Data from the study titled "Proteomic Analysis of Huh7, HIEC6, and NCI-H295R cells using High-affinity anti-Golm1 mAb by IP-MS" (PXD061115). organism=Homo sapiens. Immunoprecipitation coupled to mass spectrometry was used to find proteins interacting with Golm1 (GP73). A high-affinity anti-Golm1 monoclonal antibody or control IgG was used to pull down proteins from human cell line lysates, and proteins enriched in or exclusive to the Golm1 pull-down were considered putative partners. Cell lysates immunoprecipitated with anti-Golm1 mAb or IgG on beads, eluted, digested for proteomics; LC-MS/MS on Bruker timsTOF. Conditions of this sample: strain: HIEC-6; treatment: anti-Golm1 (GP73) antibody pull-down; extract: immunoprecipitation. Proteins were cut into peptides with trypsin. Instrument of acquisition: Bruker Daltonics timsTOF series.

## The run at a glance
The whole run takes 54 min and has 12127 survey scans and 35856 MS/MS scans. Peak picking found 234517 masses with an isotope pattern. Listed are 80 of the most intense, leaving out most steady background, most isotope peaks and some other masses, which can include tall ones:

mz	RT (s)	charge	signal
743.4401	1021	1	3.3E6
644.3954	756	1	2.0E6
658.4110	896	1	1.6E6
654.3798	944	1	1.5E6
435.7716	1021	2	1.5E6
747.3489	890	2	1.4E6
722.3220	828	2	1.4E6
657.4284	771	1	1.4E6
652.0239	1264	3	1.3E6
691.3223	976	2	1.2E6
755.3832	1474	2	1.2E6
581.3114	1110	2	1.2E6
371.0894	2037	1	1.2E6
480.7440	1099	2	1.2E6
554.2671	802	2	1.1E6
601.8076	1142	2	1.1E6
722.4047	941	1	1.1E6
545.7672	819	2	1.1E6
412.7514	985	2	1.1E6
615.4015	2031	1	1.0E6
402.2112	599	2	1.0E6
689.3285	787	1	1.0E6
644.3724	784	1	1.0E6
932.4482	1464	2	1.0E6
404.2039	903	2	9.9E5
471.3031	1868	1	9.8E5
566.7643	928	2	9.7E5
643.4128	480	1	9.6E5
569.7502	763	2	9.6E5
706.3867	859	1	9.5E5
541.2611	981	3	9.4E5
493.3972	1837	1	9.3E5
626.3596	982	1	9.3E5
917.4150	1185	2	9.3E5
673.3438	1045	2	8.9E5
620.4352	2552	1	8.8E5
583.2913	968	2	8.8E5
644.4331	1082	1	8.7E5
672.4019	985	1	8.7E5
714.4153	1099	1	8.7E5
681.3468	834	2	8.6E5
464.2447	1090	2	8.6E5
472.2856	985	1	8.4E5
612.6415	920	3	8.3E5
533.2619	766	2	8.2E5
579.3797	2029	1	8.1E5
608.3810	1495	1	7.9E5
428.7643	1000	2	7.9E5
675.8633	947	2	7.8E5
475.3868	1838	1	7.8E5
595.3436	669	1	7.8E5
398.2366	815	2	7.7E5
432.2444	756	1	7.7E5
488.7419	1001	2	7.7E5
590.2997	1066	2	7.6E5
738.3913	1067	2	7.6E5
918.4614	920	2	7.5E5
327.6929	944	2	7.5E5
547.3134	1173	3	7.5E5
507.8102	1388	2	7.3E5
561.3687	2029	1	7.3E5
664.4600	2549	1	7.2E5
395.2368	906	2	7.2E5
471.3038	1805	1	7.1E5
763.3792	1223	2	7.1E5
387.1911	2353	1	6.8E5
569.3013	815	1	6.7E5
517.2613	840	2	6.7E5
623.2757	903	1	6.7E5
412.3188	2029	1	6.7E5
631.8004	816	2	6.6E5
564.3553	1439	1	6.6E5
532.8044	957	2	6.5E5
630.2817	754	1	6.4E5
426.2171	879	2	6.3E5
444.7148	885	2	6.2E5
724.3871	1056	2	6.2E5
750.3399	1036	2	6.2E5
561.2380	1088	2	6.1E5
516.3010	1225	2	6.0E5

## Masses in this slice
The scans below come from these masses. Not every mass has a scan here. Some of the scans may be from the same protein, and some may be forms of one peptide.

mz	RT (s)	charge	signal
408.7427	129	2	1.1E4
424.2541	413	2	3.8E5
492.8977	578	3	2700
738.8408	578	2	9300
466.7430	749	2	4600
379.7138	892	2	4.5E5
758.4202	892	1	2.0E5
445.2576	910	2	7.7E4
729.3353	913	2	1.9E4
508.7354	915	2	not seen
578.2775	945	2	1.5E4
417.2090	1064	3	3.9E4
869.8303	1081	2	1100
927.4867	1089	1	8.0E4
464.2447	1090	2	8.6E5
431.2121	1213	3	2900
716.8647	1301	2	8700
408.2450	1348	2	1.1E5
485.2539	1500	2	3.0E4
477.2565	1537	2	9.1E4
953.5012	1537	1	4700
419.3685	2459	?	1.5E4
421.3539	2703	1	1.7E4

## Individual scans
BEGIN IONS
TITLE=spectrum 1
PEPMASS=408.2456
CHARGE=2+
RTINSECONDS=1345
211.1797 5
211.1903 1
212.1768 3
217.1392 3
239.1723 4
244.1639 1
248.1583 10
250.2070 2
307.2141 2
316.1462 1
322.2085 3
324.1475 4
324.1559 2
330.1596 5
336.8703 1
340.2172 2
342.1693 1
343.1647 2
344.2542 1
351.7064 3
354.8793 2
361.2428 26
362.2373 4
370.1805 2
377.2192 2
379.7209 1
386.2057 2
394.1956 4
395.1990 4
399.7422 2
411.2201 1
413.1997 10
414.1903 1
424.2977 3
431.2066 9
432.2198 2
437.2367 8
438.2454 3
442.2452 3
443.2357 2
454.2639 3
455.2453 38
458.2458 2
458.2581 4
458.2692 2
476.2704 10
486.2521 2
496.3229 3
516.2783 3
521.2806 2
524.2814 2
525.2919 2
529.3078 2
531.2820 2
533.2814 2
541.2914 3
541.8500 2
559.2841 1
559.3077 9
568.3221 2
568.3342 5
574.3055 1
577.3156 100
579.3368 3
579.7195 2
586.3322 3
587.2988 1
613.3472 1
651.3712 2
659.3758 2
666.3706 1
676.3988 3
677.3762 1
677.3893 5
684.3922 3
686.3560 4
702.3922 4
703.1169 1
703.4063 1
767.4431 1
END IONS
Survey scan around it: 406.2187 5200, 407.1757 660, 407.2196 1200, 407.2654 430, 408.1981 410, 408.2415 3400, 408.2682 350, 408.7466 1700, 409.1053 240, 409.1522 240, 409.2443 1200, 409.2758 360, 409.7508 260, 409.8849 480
Assigned peaks:
y2 +TK 248.1583
y3 +L 361.2428
y4 +D 476.2704
y5 +T 577.3156
y6 +V 676.3988
b2 +[Delta:H(2)C(2)]-LV 239.1723
b3 +T 340.2172
b4 +D 455.2453
b5 +L 568.3342
y4-H2O 458.2581
y5-H2O 559.3077
b3-H2O 322.2085
b4-H2O 437.2367
b6-H2O 651.3712
a2 211.1797
int(VTD) 316.1462
Best hit: [Delta:H(2)C(2)]-LVTDLTK (25%)

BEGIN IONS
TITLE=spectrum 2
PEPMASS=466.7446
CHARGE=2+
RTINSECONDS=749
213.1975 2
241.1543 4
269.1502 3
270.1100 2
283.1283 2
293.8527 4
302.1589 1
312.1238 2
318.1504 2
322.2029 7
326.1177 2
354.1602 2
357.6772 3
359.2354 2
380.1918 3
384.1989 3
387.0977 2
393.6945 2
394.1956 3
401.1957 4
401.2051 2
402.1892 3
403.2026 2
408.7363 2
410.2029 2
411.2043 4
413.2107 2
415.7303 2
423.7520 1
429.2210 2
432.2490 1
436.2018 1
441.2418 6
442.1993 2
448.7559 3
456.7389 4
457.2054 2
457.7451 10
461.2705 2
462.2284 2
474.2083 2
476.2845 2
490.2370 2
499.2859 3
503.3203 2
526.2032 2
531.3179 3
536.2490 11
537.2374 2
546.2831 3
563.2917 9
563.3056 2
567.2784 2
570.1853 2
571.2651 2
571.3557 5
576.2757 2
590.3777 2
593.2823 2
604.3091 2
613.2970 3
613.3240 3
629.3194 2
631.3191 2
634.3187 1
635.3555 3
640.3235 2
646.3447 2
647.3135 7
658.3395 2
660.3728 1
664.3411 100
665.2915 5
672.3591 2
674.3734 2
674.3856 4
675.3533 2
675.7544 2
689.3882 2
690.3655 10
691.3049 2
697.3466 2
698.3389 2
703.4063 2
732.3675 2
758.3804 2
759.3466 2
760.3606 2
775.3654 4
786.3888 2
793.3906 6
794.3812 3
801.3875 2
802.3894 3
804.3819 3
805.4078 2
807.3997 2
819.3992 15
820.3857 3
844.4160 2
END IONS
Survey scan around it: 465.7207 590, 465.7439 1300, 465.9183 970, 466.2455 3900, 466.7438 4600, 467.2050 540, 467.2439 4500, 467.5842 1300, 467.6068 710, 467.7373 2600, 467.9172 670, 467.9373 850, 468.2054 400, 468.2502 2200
Assigned peaks: none
Best hit: no confident match

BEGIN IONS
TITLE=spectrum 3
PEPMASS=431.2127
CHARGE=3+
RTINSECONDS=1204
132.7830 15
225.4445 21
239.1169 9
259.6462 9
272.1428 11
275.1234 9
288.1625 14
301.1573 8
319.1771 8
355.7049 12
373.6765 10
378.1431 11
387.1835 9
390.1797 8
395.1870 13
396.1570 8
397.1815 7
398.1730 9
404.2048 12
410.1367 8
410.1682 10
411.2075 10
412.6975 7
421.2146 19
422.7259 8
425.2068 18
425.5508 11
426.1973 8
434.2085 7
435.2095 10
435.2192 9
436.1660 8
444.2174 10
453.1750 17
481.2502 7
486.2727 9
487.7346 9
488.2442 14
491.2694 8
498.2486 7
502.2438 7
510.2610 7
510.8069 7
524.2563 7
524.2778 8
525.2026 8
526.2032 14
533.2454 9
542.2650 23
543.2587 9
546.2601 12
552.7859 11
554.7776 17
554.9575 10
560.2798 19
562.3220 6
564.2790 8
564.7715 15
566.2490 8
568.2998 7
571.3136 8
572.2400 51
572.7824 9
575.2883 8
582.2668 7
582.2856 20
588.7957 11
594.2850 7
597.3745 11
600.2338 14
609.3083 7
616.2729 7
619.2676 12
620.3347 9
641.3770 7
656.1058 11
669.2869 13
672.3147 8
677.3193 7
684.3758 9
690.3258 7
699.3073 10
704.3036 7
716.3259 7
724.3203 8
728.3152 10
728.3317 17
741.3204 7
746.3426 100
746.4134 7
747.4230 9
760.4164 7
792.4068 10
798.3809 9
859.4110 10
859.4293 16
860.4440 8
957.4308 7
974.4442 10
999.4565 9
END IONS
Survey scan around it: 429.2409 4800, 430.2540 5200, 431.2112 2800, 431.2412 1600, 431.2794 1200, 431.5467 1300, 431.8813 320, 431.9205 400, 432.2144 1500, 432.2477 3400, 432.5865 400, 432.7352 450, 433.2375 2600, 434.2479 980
Assigned peaks:
y4 560.2798
y6 +GE 746.3426
y6(2+) 373.6765
y7 +L 859.4293
y8 +D 974.4442
y8(2+) 487.7346
y9(2+) +K[Acetyl] 572.7824
y4-H2O 542.2650
y4-NH3 543.2587
y6-H2O 728.3317
y7-H2O(2+) 421.2146
y8-NH3 957.4308
y9-NH3(2+) 564.2790
b2-NH3 301.1573
precursor-H2O(3+) 425.2068
Best hit: FK[Acetyl]DLGEEHFK (65%) or [Acetyl]-FKDLGEEHFK (25%)
The fragments leave the site open.

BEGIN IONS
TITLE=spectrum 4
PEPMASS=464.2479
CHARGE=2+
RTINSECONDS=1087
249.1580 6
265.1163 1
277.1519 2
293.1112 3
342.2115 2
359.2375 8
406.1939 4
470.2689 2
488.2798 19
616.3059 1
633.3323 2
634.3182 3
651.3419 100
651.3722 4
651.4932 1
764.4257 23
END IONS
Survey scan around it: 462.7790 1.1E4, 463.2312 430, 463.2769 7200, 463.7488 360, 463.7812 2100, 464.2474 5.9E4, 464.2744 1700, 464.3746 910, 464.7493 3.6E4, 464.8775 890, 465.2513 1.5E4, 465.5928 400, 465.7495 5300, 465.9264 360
Assigned peaks:
y3 +IAR 359.2375
y4 +E 488.2798
y5 +Y 651.3419
y6 +L 764.4257
b2 +YL 277.1519
y3-NH3 342.2115
y4-H2O 470.2689
y5-H2O 633.3323
y5-NH3 634.3182
a2 249.1580
int(YE-CO) 265.1163
int(YE) 293.1112
int(LYE) 406.1939
Best hit: YLYEIAR (99%)

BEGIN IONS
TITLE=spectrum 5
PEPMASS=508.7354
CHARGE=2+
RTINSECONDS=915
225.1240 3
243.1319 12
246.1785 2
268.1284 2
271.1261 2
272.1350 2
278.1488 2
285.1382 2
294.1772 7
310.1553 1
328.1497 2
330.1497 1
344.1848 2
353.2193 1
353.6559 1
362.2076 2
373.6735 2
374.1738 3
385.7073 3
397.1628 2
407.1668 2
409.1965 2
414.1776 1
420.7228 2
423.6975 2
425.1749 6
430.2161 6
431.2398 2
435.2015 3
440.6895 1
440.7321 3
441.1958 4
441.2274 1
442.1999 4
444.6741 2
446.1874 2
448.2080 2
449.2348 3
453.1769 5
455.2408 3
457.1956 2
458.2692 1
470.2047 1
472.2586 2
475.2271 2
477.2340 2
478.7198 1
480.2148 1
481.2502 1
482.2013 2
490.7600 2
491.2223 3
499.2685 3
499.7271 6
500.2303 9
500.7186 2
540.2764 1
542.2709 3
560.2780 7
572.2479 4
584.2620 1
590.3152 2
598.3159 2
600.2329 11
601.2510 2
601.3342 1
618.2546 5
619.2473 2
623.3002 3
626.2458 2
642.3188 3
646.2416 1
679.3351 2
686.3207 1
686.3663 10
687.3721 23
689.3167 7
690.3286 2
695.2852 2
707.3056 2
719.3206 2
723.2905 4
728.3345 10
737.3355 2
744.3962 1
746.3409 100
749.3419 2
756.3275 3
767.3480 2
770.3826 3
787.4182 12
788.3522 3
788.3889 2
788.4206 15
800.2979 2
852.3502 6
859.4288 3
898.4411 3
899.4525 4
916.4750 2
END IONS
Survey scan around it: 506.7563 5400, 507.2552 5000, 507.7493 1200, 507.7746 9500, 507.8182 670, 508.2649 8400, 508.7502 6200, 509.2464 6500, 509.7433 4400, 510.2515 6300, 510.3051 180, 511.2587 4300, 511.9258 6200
Assigned peaks:
y2 +FK 294.1772
y3 +H 431.2398
y4 +E 560.2780
y5 +E 689.3167
y6 +G 746.3409
y6(2+) 373.6735
y7 +L 859.4288
y7(2+) 430.2161
b2 +[Acetyl]-DL 271.1261
b3 +G 328.1497
b4 +E 457.1956
b6 +EH 723.2905
y4-H2O 542.2709
y4-NH3(2+) 272.1350
y6-H2O 728.3345
b7-H2O 852.3502
a2 243.1319
precursor-H2O(2+) 499.7271
precursor-NH3(2+) 500.2303
Best hit: [Acetyl]-DLGEEHFK (85%)

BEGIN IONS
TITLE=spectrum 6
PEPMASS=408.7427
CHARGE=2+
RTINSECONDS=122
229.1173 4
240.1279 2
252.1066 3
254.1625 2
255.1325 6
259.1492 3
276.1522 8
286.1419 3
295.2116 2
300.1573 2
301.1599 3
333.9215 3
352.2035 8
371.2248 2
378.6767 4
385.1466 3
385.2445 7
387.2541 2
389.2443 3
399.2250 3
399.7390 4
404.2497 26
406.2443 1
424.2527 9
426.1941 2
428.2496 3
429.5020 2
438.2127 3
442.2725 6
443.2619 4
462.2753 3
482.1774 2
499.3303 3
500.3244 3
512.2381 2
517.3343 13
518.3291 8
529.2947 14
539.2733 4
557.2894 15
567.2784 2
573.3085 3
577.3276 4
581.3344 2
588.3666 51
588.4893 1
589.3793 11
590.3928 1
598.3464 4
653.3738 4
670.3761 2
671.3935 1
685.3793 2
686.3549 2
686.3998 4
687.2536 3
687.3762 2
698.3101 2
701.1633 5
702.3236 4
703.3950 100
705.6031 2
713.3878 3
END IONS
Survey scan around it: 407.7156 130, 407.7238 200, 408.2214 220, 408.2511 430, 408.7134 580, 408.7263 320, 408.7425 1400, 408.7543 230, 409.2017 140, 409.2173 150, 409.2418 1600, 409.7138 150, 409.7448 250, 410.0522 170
Assigned peaks:
y2 +EK 276.1522
y3 +L 389.2443
y4 +K 517.3343
y5 +A 588.3666
b2 +[Acetyl]-SV 229.1173
b3 +A 300.1573
b4 +K 428.2496
b6 +LE 670.3761
y3-H2O 371.2248
y4-H2O 499.3303
precursor-H2O(2+) 399.7390
Best hit: [Acetyl]-SVAKLEK (55%) or EVAKLEK (25%)
Different peptides fit this precursor.

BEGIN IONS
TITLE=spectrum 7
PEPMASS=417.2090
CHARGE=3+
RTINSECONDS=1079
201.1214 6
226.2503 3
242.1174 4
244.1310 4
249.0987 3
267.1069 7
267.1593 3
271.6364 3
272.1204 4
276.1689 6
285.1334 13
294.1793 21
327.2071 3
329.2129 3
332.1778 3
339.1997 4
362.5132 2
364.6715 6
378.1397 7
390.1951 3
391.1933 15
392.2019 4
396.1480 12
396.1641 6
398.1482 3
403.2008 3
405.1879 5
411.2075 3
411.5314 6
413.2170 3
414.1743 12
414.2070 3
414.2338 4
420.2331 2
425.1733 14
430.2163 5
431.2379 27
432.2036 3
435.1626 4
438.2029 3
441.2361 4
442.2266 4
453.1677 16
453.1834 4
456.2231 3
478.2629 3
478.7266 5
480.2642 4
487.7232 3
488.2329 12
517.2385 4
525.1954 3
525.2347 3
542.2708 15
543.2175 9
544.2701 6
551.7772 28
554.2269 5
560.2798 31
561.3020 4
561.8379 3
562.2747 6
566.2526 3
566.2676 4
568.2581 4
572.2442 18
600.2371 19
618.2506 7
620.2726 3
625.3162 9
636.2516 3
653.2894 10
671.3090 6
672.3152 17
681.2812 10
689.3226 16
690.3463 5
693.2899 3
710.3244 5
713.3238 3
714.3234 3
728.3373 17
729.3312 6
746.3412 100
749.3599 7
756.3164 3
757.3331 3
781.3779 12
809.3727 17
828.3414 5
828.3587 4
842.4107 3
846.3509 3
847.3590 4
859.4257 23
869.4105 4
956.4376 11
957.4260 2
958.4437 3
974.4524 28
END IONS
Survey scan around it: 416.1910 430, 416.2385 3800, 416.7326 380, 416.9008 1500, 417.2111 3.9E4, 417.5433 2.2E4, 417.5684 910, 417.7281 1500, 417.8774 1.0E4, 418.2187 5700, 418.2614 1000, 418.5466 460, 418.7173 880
Against scan 5, this peptide measures about 233.15 Da heavier. Shared peaks include scan 5's y2, y3, y4, y5, y6, y7 and y7(2+). Shifted by that mass: that scan's b3 to 561.3020 (b5 here), b4 to 690.3463 (b6 here), b6 to 956.4376 (b8 here).
Assigned peaks:
y2 +FK 294.1793
y3 +H 431.2379
y4 +E 560.2798
y5 +E 689.3226
y6 +G 746.3412
y7 +L 859.4257
y7(2+) 430.2163
y8 +D 974.4524
y9(2+) +K 551.7772
b2 +FK 276.1689
b3 +D 391.1933
b5 +LG 561.3020
b6 +E 690.3463
b8 +EH 956.4376
b8(2+) 478.7266
y3-NH3 414.2070
y4-H2O 542.2708
y4-H2O(2+) 271.6364
y5-H2O 671.3090
y6-H2O 728.3373
y6-H2O(2+) 364.6715
y8-NH3 957.4260
b4-NH3(2+) 244.1310
b5-NH3 544.2701
precursor-H2O(3+) 411.2075
precursor-NH3(3+) 411.5314
int(EH-H2O) 249.0987
int(EH) 267.1069
int(HF) 285.1334
int(EEH-H2O) 378.1397
int(EEH) 396.1480
int(EHF-H2O) 396.1641
int(EHF) 414.1743
int(KDLG) 414.2338
int(GEEH) 453.1677
int(EEHF) 543.2175
Best hit: FKDLGEEHFK (99%)

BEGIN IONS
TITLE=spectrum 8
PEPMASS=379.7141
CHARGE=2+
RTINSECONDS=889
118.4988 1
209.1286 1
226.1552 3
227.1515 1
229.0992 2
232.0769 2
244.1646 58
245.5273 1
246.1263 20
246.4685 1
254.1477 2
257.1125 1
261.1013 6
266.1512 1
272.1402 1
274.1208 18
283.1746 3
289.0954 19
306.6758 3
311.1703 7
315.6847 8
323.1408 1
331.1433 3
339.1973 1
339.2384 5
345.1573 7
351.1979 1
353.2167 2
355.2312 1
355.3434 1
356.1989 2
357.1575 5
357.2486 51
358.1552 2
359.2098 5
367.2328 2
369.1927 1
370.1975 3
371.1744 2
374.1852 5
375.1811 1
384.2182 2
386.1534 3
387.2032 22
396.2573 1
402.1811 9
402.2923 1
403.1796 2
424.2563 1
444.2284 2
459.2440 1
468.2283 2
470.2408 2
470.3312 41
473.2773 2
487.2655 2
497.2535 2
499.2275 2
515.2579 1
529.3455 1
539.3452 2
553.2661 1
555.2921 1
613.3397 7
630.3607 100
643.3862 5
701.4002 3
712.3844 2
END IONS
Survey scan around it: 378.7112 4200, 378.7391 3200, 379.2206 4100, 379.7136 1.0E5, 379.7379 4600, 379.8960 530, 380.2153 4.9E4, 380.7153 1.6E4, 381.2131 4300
Assigned peaks:
y2 +PK 244.1646
y3 +L 357.2486
y4 +L 470.3312
y5 +C[Carbamidomethyl] 630.3607
y5(2+) 315.6847
y6 +A 701.4002
b3 +GAC[Carbamidomethyl] 289.0954
b4 +L 402.1811
b5 +L 515.2579
y2-H2O 226.1552
y3-H2O 339.2384
y5-NH3 613.3397
b5-H2O 497.2535
a3 261.1013
a4 374.1852
a5 487.2655
int(C[Carbamidomethyl]L-CO) 246.1263
int(C[Carbamidomethyl]L) 274.1208
int(AC[Carbamidomethyl]L) 345.1573
int(C[Carbamidomethyl]LL) 387.2032
Best hit: GAC[Carbamidomethyl]LLPK (99%)

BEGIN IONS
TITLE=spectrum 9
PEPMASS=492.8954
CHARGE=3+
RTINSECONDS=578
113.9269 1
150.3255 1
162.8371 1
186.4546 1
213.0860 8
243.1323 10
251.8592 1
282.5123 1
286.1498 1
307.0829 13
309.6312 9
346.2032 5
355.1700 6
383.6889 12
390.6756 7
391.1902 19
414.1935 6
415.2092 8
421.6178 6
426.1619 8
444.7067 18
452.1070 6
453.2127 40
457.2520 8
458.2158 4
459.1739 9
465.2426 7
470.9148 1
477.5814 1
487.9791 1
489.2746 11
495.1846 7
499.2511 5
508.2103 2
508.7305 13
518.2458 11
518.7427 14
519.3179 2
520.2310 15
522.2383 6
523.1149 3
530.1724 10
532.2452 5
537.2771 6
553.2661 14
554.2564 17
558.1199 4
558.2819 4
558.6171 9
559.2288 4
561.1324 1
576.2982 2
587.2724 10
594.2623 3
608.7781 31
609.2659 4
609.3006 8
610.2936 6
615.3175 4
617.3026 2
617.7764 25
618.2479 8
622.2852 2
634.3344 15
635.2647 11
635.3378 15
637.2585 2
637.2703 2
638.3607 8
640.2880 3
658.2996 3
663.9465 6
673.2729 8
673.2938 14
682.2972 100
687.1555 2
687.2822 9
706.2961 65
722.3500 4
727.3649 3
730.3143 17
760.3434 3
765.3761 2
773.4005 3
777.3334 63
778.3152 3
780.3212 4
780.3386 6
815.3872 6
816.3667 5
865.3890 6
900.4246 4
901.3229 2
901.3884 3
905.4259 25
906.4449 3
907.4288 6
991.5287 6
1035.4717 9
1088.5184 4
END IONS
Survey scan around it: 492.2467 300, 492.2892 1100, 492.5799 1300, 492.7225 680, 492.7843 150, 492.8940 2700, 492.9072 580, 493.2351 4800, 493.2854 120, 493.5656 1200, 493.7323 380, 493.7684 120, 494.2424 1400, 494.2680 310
Assigned peaks:
y3 +SER 391.1902
y4 +E 520.2310
y5 +D 635.2647
y6 +A 706.2961
y7 +A 777.3334
y8 +K 905.4259
y8(2+) 453.2127
y11(2+) +EAE 617.7764
y12(2+) +E 682.2972
b2 +LE 243.1323
y2-H2O 286.1498
y8-NH3(2+) 444.7067
y9-H2O(2+) 508.7305
y11-H2O(2+) 608.7781
y11-NH3(2+) 609.2659
y12-H2O(2+) 673.2938
Best hit: LEEAEKAADESER (99%)

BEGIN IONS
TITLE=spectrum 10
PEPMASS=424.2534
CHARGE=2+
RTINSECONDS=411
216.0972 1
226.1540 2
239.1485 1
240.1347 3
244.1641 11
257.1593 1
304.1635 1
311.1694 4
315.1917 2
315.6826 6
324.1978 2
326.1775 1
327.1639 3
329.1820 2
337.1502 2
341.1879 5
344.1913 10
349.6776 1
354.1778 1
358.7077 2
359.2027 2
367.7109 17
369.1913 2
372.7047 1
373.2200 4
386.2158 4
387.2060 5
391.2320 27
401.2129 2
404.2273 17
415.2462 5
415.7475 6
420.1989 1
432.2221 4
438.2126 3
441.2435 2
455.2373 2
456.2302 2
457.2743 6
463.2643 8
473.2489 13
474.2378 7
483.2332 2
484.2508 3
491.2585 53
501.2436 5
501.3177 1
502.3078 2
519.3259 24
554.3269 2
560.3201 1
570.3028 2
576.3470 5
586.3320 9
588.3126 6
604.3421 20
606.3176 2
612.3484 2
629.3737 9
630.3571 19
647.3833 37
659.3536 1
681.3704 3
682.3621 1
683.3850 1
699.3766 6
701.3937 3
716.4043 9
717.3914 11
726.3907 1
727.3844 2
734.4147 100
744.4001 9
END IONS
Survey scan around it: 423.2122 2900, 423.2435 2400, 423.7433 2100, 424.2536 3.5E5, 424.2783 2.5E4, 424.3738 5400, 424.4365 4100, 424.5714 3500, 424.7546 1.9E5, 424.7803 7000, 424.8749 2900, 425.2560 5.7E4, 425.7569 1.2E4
Assigned peaks:
y2 +PK 244.1641
y3 +F 391.2320
y4 +K 519.3259
y5 +Q 647.3833
y5(2+) 324.1978
y6 +S 734.4147
y6(2+) 367.7109
b3 +LSQ 329.1820
b4 +K 457.2743
b5 +F 604.3421
b6 +P 701.3937
y2-H2O 226.1540
y3-H2O 373.2200
y4-H2O 501.3177
y5-NH3 630.3571
y5-NH3(2+) 315.6826
y6-H2O 716.4043
y6-NH3 717.3914
y6-H2O(2+) 358.7077
b3-H2O 311.1694
b5-H2O 586.3320
b6-H2O 683.3850
a5 576.3470
precursor-H2O(2+) 415.2462
int(SQ) 216.0972
int(QK) 257.1593
int(SQK-H2O) 326.1775
int(SQK) 344.1913
int(QKF) 404.2273
int(SQKF) 491.2585
Best hit: LSQKFPK (99%)

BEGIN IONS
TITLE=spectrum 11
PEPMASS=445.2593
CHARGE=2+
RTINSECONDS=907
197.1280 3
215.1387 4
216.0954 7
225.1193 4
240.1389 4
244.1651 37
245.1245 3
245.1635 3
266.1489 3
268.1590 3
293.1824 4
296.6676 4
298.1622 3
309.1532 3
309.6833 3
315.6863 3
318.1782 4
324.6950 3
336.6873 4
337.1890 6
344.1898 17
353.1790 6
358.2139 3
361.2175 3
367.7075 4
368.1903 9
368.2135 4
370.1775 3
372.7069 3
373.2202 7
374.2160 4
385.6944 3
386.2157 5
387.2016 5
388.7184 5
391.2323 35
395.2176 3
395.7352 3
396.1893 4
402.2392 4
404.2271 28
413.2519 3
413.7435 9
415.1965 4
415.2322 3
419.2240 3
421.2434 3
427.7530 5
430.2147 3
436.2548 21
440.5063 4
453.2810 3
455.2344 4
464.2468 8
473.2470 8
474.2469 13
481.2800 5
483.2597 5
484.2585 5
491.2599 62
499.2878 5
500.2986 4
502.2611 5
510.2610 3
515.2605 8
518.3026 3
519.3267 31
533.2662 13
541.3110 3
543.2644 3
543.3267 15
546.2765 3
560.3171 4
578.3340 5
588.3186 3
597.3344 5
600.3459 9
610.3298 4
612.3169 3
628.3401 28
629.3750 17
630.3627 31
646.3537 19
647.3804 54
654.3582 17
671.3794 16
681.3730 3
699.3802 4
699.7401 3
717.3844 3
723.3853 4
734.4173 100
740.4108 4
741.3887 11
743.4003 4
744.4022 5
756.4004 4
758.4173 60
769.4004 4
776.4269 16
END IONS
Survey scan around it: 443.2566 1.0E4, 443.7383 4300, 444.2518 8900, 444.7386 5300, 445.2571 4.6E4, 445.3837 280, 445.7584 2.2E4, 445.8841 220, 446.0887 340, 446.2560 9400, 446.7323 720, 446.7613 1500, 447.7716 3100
Compared with scan 10, the neutral mass is about 42.01 Da heavier. The peaks in common include that scan's y2, y3, y4, y5, y6 and y6(2+). Moved by the same mass: that scan's b4 to 499.2878, b5 to 646.3537, b6 to 743.4003.
Assigned peaks:
y2 +PK 244.1651
y3 +F 391.2323
y4 +K 519.3267
y5 +Q 647.3804
y6 +S 734.4173
y6(2+) 367.7075
b4 499.2878
b5 +F 646.3537
b6 +P 743.4003
y3-H2O 373.2202
y5-NH3 630.3627
y5-NH3(2+) 315.6863
y6-NH3 717.3844
b2-H2O 225.1193
b3-H2O 353.1790
b4-H2O 481.2800
b5-H2O 628.3401
a2 215.1387
precursor-H2O(2+) 436.2548
int(SQ) 216.0954
int(SQK) 344.1898
int(QKF) 404.2271
int(SQKF) 491.2599
Best hit: [Acetyl]-LSQKFPK (85%)

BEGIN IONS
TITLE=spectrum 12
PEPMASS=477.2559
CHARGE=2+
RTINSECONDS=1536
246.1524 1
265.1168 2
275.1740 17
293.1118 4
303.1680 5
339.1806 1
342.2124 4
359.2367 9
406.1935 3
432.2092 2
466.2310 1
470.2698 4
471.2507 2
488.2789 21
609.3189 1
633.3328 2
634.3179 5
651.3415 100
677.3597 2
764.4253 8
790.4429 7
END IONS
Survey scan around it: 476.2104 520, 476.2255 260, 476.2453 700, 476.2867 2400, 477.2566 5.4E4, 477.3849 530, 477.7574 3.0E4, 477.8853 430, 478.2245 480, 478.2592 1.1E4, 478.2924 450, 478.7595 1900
Compared with scan 4, the neutral mass is about 26.02 Da heavier. Shared peaks include scan 4's y3, y4, y5 and y6. Shifted by that mass: scan 4's b2 to 303.1680.
Assigned peaks:
y2 +AR 246.1524
y3 +I 359.2367
y4 +E 488.2789
y5 +Y 651.3415
y6 +L 764.4253
b2 +[Delta:H(2)C(2)]-YL 303.1680
b3 +Y 466.2310
y3-NH3 342.2124
y4-H2O 470.2698
y4-NH3 471.2507
y5-H2O 633.3328
y5-NH3 634.3179
a2 275.1740
int(YE-CO) 265.1168
int(YE) 293.1118
int(LYE) 406.1935
Best hit: [Delta:H(2)C(2)]-YLYEIAR (85%)

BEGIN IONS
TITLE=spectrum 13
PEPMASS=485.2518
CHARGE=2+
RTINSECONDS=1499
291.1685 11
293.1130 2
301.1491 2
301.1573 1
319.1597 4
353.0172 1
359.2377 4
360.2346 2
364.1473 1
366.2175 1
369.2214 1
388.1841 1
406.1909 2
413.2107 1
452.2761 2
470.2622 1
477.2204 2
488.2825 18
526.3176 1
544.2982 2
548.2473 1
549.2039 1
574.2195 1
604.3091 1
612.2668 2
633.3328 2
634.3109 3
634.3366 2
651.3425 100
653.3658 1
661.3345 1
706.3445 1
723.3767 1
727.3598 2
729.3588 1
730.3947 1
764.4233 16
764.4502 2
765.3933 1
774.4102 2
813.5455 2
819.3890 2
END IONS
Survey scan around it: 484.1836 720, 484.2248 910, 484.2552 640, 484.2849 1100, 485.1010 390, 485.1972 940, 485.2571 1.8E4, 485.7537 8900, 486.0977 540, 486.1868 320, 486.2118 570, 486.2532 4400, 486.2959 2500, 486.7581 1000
Relative to scan 4, this peptide measures about 42.01 Da heavier. Shared peaks include scan 4's y3, y4, y5 and y6. Shifted by that mass: that scan's b2 to 319.1597.
Assigned peaks:
y3 +IAR 359.2377
y4 +E 488.2825
y5 +Y 651.3425
y6 +L 764.4233
b2 +[Acetyl]-YL 319.1597
y4-H2O 470.2622
y5-H2O 633.3328
y5-NH3 634.3109
b2-H2O 301.1573
b5-H2O 706.3445
a2 291.1685
int(YE) 293.1130
Best hit: [Acetyl]-YLYEIAR (80%)

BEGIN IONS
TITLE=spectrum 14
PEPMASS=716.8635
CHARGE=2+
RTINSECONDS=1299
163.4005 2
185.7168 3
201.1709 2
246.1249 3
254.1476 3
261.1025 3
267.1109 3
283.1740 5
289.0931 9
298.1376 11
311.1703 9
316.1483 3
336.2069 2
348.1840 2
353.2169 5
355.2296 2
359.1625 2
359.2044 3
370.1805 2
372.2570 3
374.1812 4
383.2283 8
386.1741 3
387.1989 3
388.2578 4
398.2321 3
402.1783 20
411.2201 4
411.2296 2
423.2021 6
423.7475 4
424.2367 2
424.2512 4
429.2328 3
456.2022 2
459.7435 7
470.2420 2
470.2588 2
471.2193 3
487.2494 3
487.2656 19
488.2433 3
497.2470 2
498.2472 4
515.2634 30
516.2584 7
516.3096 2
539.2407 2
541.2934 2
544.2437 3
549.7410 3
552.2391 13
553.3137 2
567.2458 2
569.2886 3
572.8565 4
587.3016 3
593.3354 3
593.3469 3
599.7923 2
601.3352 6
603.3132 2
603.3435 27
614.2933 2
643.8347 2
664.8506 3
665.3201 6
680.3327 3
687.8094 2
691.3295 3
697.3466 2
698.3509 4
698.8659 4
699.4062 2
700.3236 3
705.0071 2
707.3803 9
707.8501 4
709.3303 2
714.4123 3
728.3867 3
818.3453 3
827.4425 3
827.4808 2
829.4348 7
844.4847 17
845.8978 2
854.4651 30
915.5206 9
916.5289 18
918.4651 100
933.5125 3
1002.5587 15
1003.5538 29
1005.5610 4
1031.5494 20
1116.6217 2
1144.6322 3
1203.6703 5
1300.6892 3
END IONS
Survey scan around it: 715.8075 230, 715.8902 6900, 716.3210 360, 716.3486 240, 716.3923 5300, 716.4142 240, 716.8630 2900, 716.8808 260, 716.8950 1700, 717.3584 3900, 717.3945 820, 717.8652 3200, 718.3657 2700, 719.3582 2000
Against scan 8, the neutral mass is about 674.30 Da heavier. Recurring here: that scan's b3, b4 and b5. Shifted by that mass: that scan's y2 to 918.4651 (y7 here), y3 to 1031.5494 (y8 here), y4 to 1144.6322 (y9 here).
Assigned peaks:
y3 +TM[Oxidation]R 423.2021
y4 +E 552.2391
y5 +I 665.3201
y6(2+) +K[Formyl] 411.2201
y7 +P 918.4651
y7(2+) 459.7435
y8 +L 1031.5494
y9 +L 1144.6322
b3 +GAC[Carbamidomethyl] 289.0931
b4 +L 402.1783
b5 +L 515.2634
y3-CH4SO 359.2044
y4-CH4SO 488.2433
y7-CH4SO 854.4651
y10-H2O(2+) 643.8347
b5-H2O 497.2470
a3 261.1025
a4 374.1812
a5 487.2656
precursor-H2O(2+) 707.8501
Best hit: GAC[Carbamidomethyl]LLPK[Formyl]IETM[Oxidation]R (90%)

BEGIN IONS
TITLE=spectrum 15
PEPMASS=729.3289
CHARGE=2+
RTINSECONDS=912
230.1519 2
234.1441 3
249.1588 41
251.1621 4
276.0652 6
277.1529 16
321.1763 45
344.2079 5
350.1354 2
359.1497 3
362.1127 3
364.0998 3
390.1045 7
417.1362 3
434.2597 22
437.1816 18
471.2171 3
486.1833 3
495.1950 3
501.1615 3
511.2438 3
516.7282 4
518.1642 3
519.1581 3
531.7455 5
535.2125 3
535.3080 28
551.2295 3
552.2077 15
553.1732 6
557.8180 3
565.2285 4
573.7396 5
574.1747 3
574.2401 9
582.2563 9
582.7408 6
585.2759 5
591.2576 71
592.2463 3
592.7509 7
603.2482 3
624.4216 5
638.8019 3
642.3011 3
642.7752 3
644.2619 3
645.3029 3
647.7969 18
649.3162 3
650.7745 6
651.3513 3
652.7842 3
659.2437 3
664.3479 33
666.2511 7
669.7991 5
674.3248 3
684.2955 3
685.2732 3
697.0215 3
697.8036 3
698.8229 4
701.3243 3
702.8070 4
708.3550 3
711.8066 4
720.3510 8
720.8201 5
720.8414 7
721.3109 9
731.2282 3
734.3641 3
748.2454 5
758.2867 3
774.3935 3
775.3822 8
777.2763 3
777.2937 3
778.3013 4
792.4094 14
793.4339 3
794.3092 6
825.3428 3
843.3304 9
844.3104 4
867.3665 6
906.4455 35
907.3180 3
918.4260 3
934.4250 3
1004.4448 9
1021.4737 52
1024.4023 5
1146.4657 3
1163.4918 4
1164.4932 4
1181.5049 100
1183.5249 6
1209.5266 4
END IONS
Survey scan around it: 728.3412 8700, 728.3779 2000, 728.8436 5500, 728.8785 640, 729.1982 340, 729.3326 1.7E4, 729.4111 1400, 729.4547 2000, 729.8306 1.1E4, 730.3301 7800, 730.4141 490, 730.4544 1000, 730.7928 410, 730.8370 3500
Assigned peaks: none
Best hit: not identified

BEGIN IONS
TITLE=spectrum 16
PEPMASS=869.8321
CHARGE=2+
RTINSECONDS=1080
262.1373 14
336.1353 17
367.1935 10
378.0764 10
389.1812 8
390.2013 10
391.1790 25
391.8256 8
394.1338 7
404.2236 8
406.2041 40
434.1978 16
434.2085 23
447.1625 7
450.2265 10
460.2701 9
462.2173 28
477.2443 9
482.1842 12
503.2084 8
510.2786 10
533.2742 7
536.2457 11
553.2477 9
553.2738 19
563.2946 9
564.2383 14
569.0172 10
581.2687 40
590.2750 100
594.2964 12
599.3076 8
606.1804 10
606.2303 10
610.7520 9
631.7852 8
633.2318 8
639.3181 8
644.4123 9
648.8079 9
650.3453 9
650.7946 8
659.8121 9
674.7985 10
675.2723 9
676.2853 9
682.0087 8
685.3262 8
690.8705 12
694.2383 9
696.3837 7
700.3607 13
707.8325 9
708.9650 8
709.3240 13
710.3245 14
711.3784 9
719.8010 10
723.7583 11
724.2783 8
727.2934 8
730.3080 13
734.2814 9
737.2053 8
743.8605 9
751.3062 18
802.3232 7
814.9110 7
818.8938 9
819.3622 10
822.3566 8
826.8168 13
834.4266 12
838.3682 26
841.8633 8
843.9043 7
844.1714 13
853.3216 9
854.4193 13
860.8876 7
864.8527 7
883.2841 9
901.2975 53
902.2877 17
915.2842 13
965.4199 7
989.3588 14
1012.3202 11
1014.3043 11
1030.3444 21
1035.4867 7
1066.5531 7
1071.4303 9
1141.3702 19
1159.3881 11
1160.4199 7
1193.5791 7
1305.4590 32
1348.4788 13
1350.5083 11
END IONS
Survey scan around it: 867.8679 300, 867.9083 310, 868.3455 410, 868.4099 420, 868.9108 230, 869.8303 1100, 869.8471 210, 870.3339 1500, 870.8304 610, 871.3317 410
Assigned peaks:
y2 +DK 262.1373
y3 +E 391.1790
y4 +A 462.2173
y5 +Q 590.2750
y7 +C[Trioxidation]C[Carbamidomethyl] 901.2975
y8 +E 1030.3444
y10 +FQ 1305.4590
b4 434.2085
b5 +F 581.2687
b6 +Q 709.3240
b7 +E 838.3682
b8 +C[Trioxidation] 989.3588
b11 +C[Carbamidomethyl]QA 1348.4788
y7-H2O 883.2841
y8-H2O 1012.3202
y9-NH3 1141.3702
b5-NH3 564.2383
a4 406.2041
a5 553.2738
Best hit: YNGVFQEC[Trioxidation]C[Carbamidomethyl]QAEDK (90%)

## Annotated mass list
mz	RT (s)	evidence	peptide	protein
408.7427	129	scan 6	[Acetyl]-SVAKLEK (uncertain)	TPM3 (or a close relative), if the peptide is right
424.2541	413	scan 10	LSQKFPK	ALB of Bos taurus, a contaminant
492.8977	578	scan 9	LEEAEKAADESER	TPM3 (or a close relative)
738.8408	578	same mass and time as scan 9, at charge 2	LEEAEKAADESER	TPM3 (or a close relative)
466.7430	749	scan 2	unknown	-
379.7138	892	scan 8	GAC[Carbamidomethyl]LLPK	ALB of Bos taurus, a contaminant
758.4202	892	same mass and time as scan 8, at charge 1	GAC[Carbamidomethyl]LLPK	ALB of Bos taurus, a contaminant
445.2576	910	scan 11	[Acetyl]-LSQKFPK	ALB of Bos taurus, a contaminant
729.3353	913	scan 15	unknown	-
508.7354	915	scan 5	[Acetyl]-DLGEEHFK	ALB of Bos taurus, a contaminant
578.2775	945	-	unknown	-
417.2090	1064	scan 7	FKDLGEEHFK	ALB of Bos taurus, a contaminant
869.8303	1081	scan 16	YNGVFQEC[Trioxidation]C[Carbamidomethyl]QAEDK	ALB of Bos taurus, a contaminant
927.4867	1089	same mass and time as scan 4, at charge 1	YLYEIAR	ALB of Bos taurus, a contaminant
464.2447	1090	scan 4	YLYEIAR	ALB of Bos taurus, a contaminant
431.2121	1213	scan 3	FK[Acetyl]DLGEEHFK (site uncertain)	ALB of Bos taurus, a contaminant
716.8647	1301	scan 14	GAC[Carbamidomethyl]LLPK[Formyl]IETM[Oxidation]R	ALB of Bos taurus, a contaminant
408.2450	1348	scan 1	[Delta:H(2)C(2)]-LVTDLTK (only a guess)	ALB of Bos taurus, a contaminant, if the peptide is right
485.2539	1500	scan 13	[Acetyl]-YLYEIAR (uncertain)	ALB of Bos taurus, a contaminant, if the peptide is right
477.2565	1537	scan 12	[Delta:H(2)C(2)]-YLYEIAR	ALB of Bos taurus, a contaminant
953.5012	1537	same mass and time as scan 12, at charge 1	[Delta:H(2)C(2)]-YLYEIAR	ALB of Bos taurus, a contaminant
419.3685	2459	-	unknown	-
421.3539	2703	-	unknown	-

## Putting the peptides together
- Scans 3, 4, 5, 7, 8, 10, 11, 12, 14 and 16: 7 peptides of Albumin (ALB, P02769, Bos taurus), a common contaminant. These scans cover residues 35-44, 161-167, 184-209 and 242-248 of its 607 residues. Scans 1 and 13 may belong here too.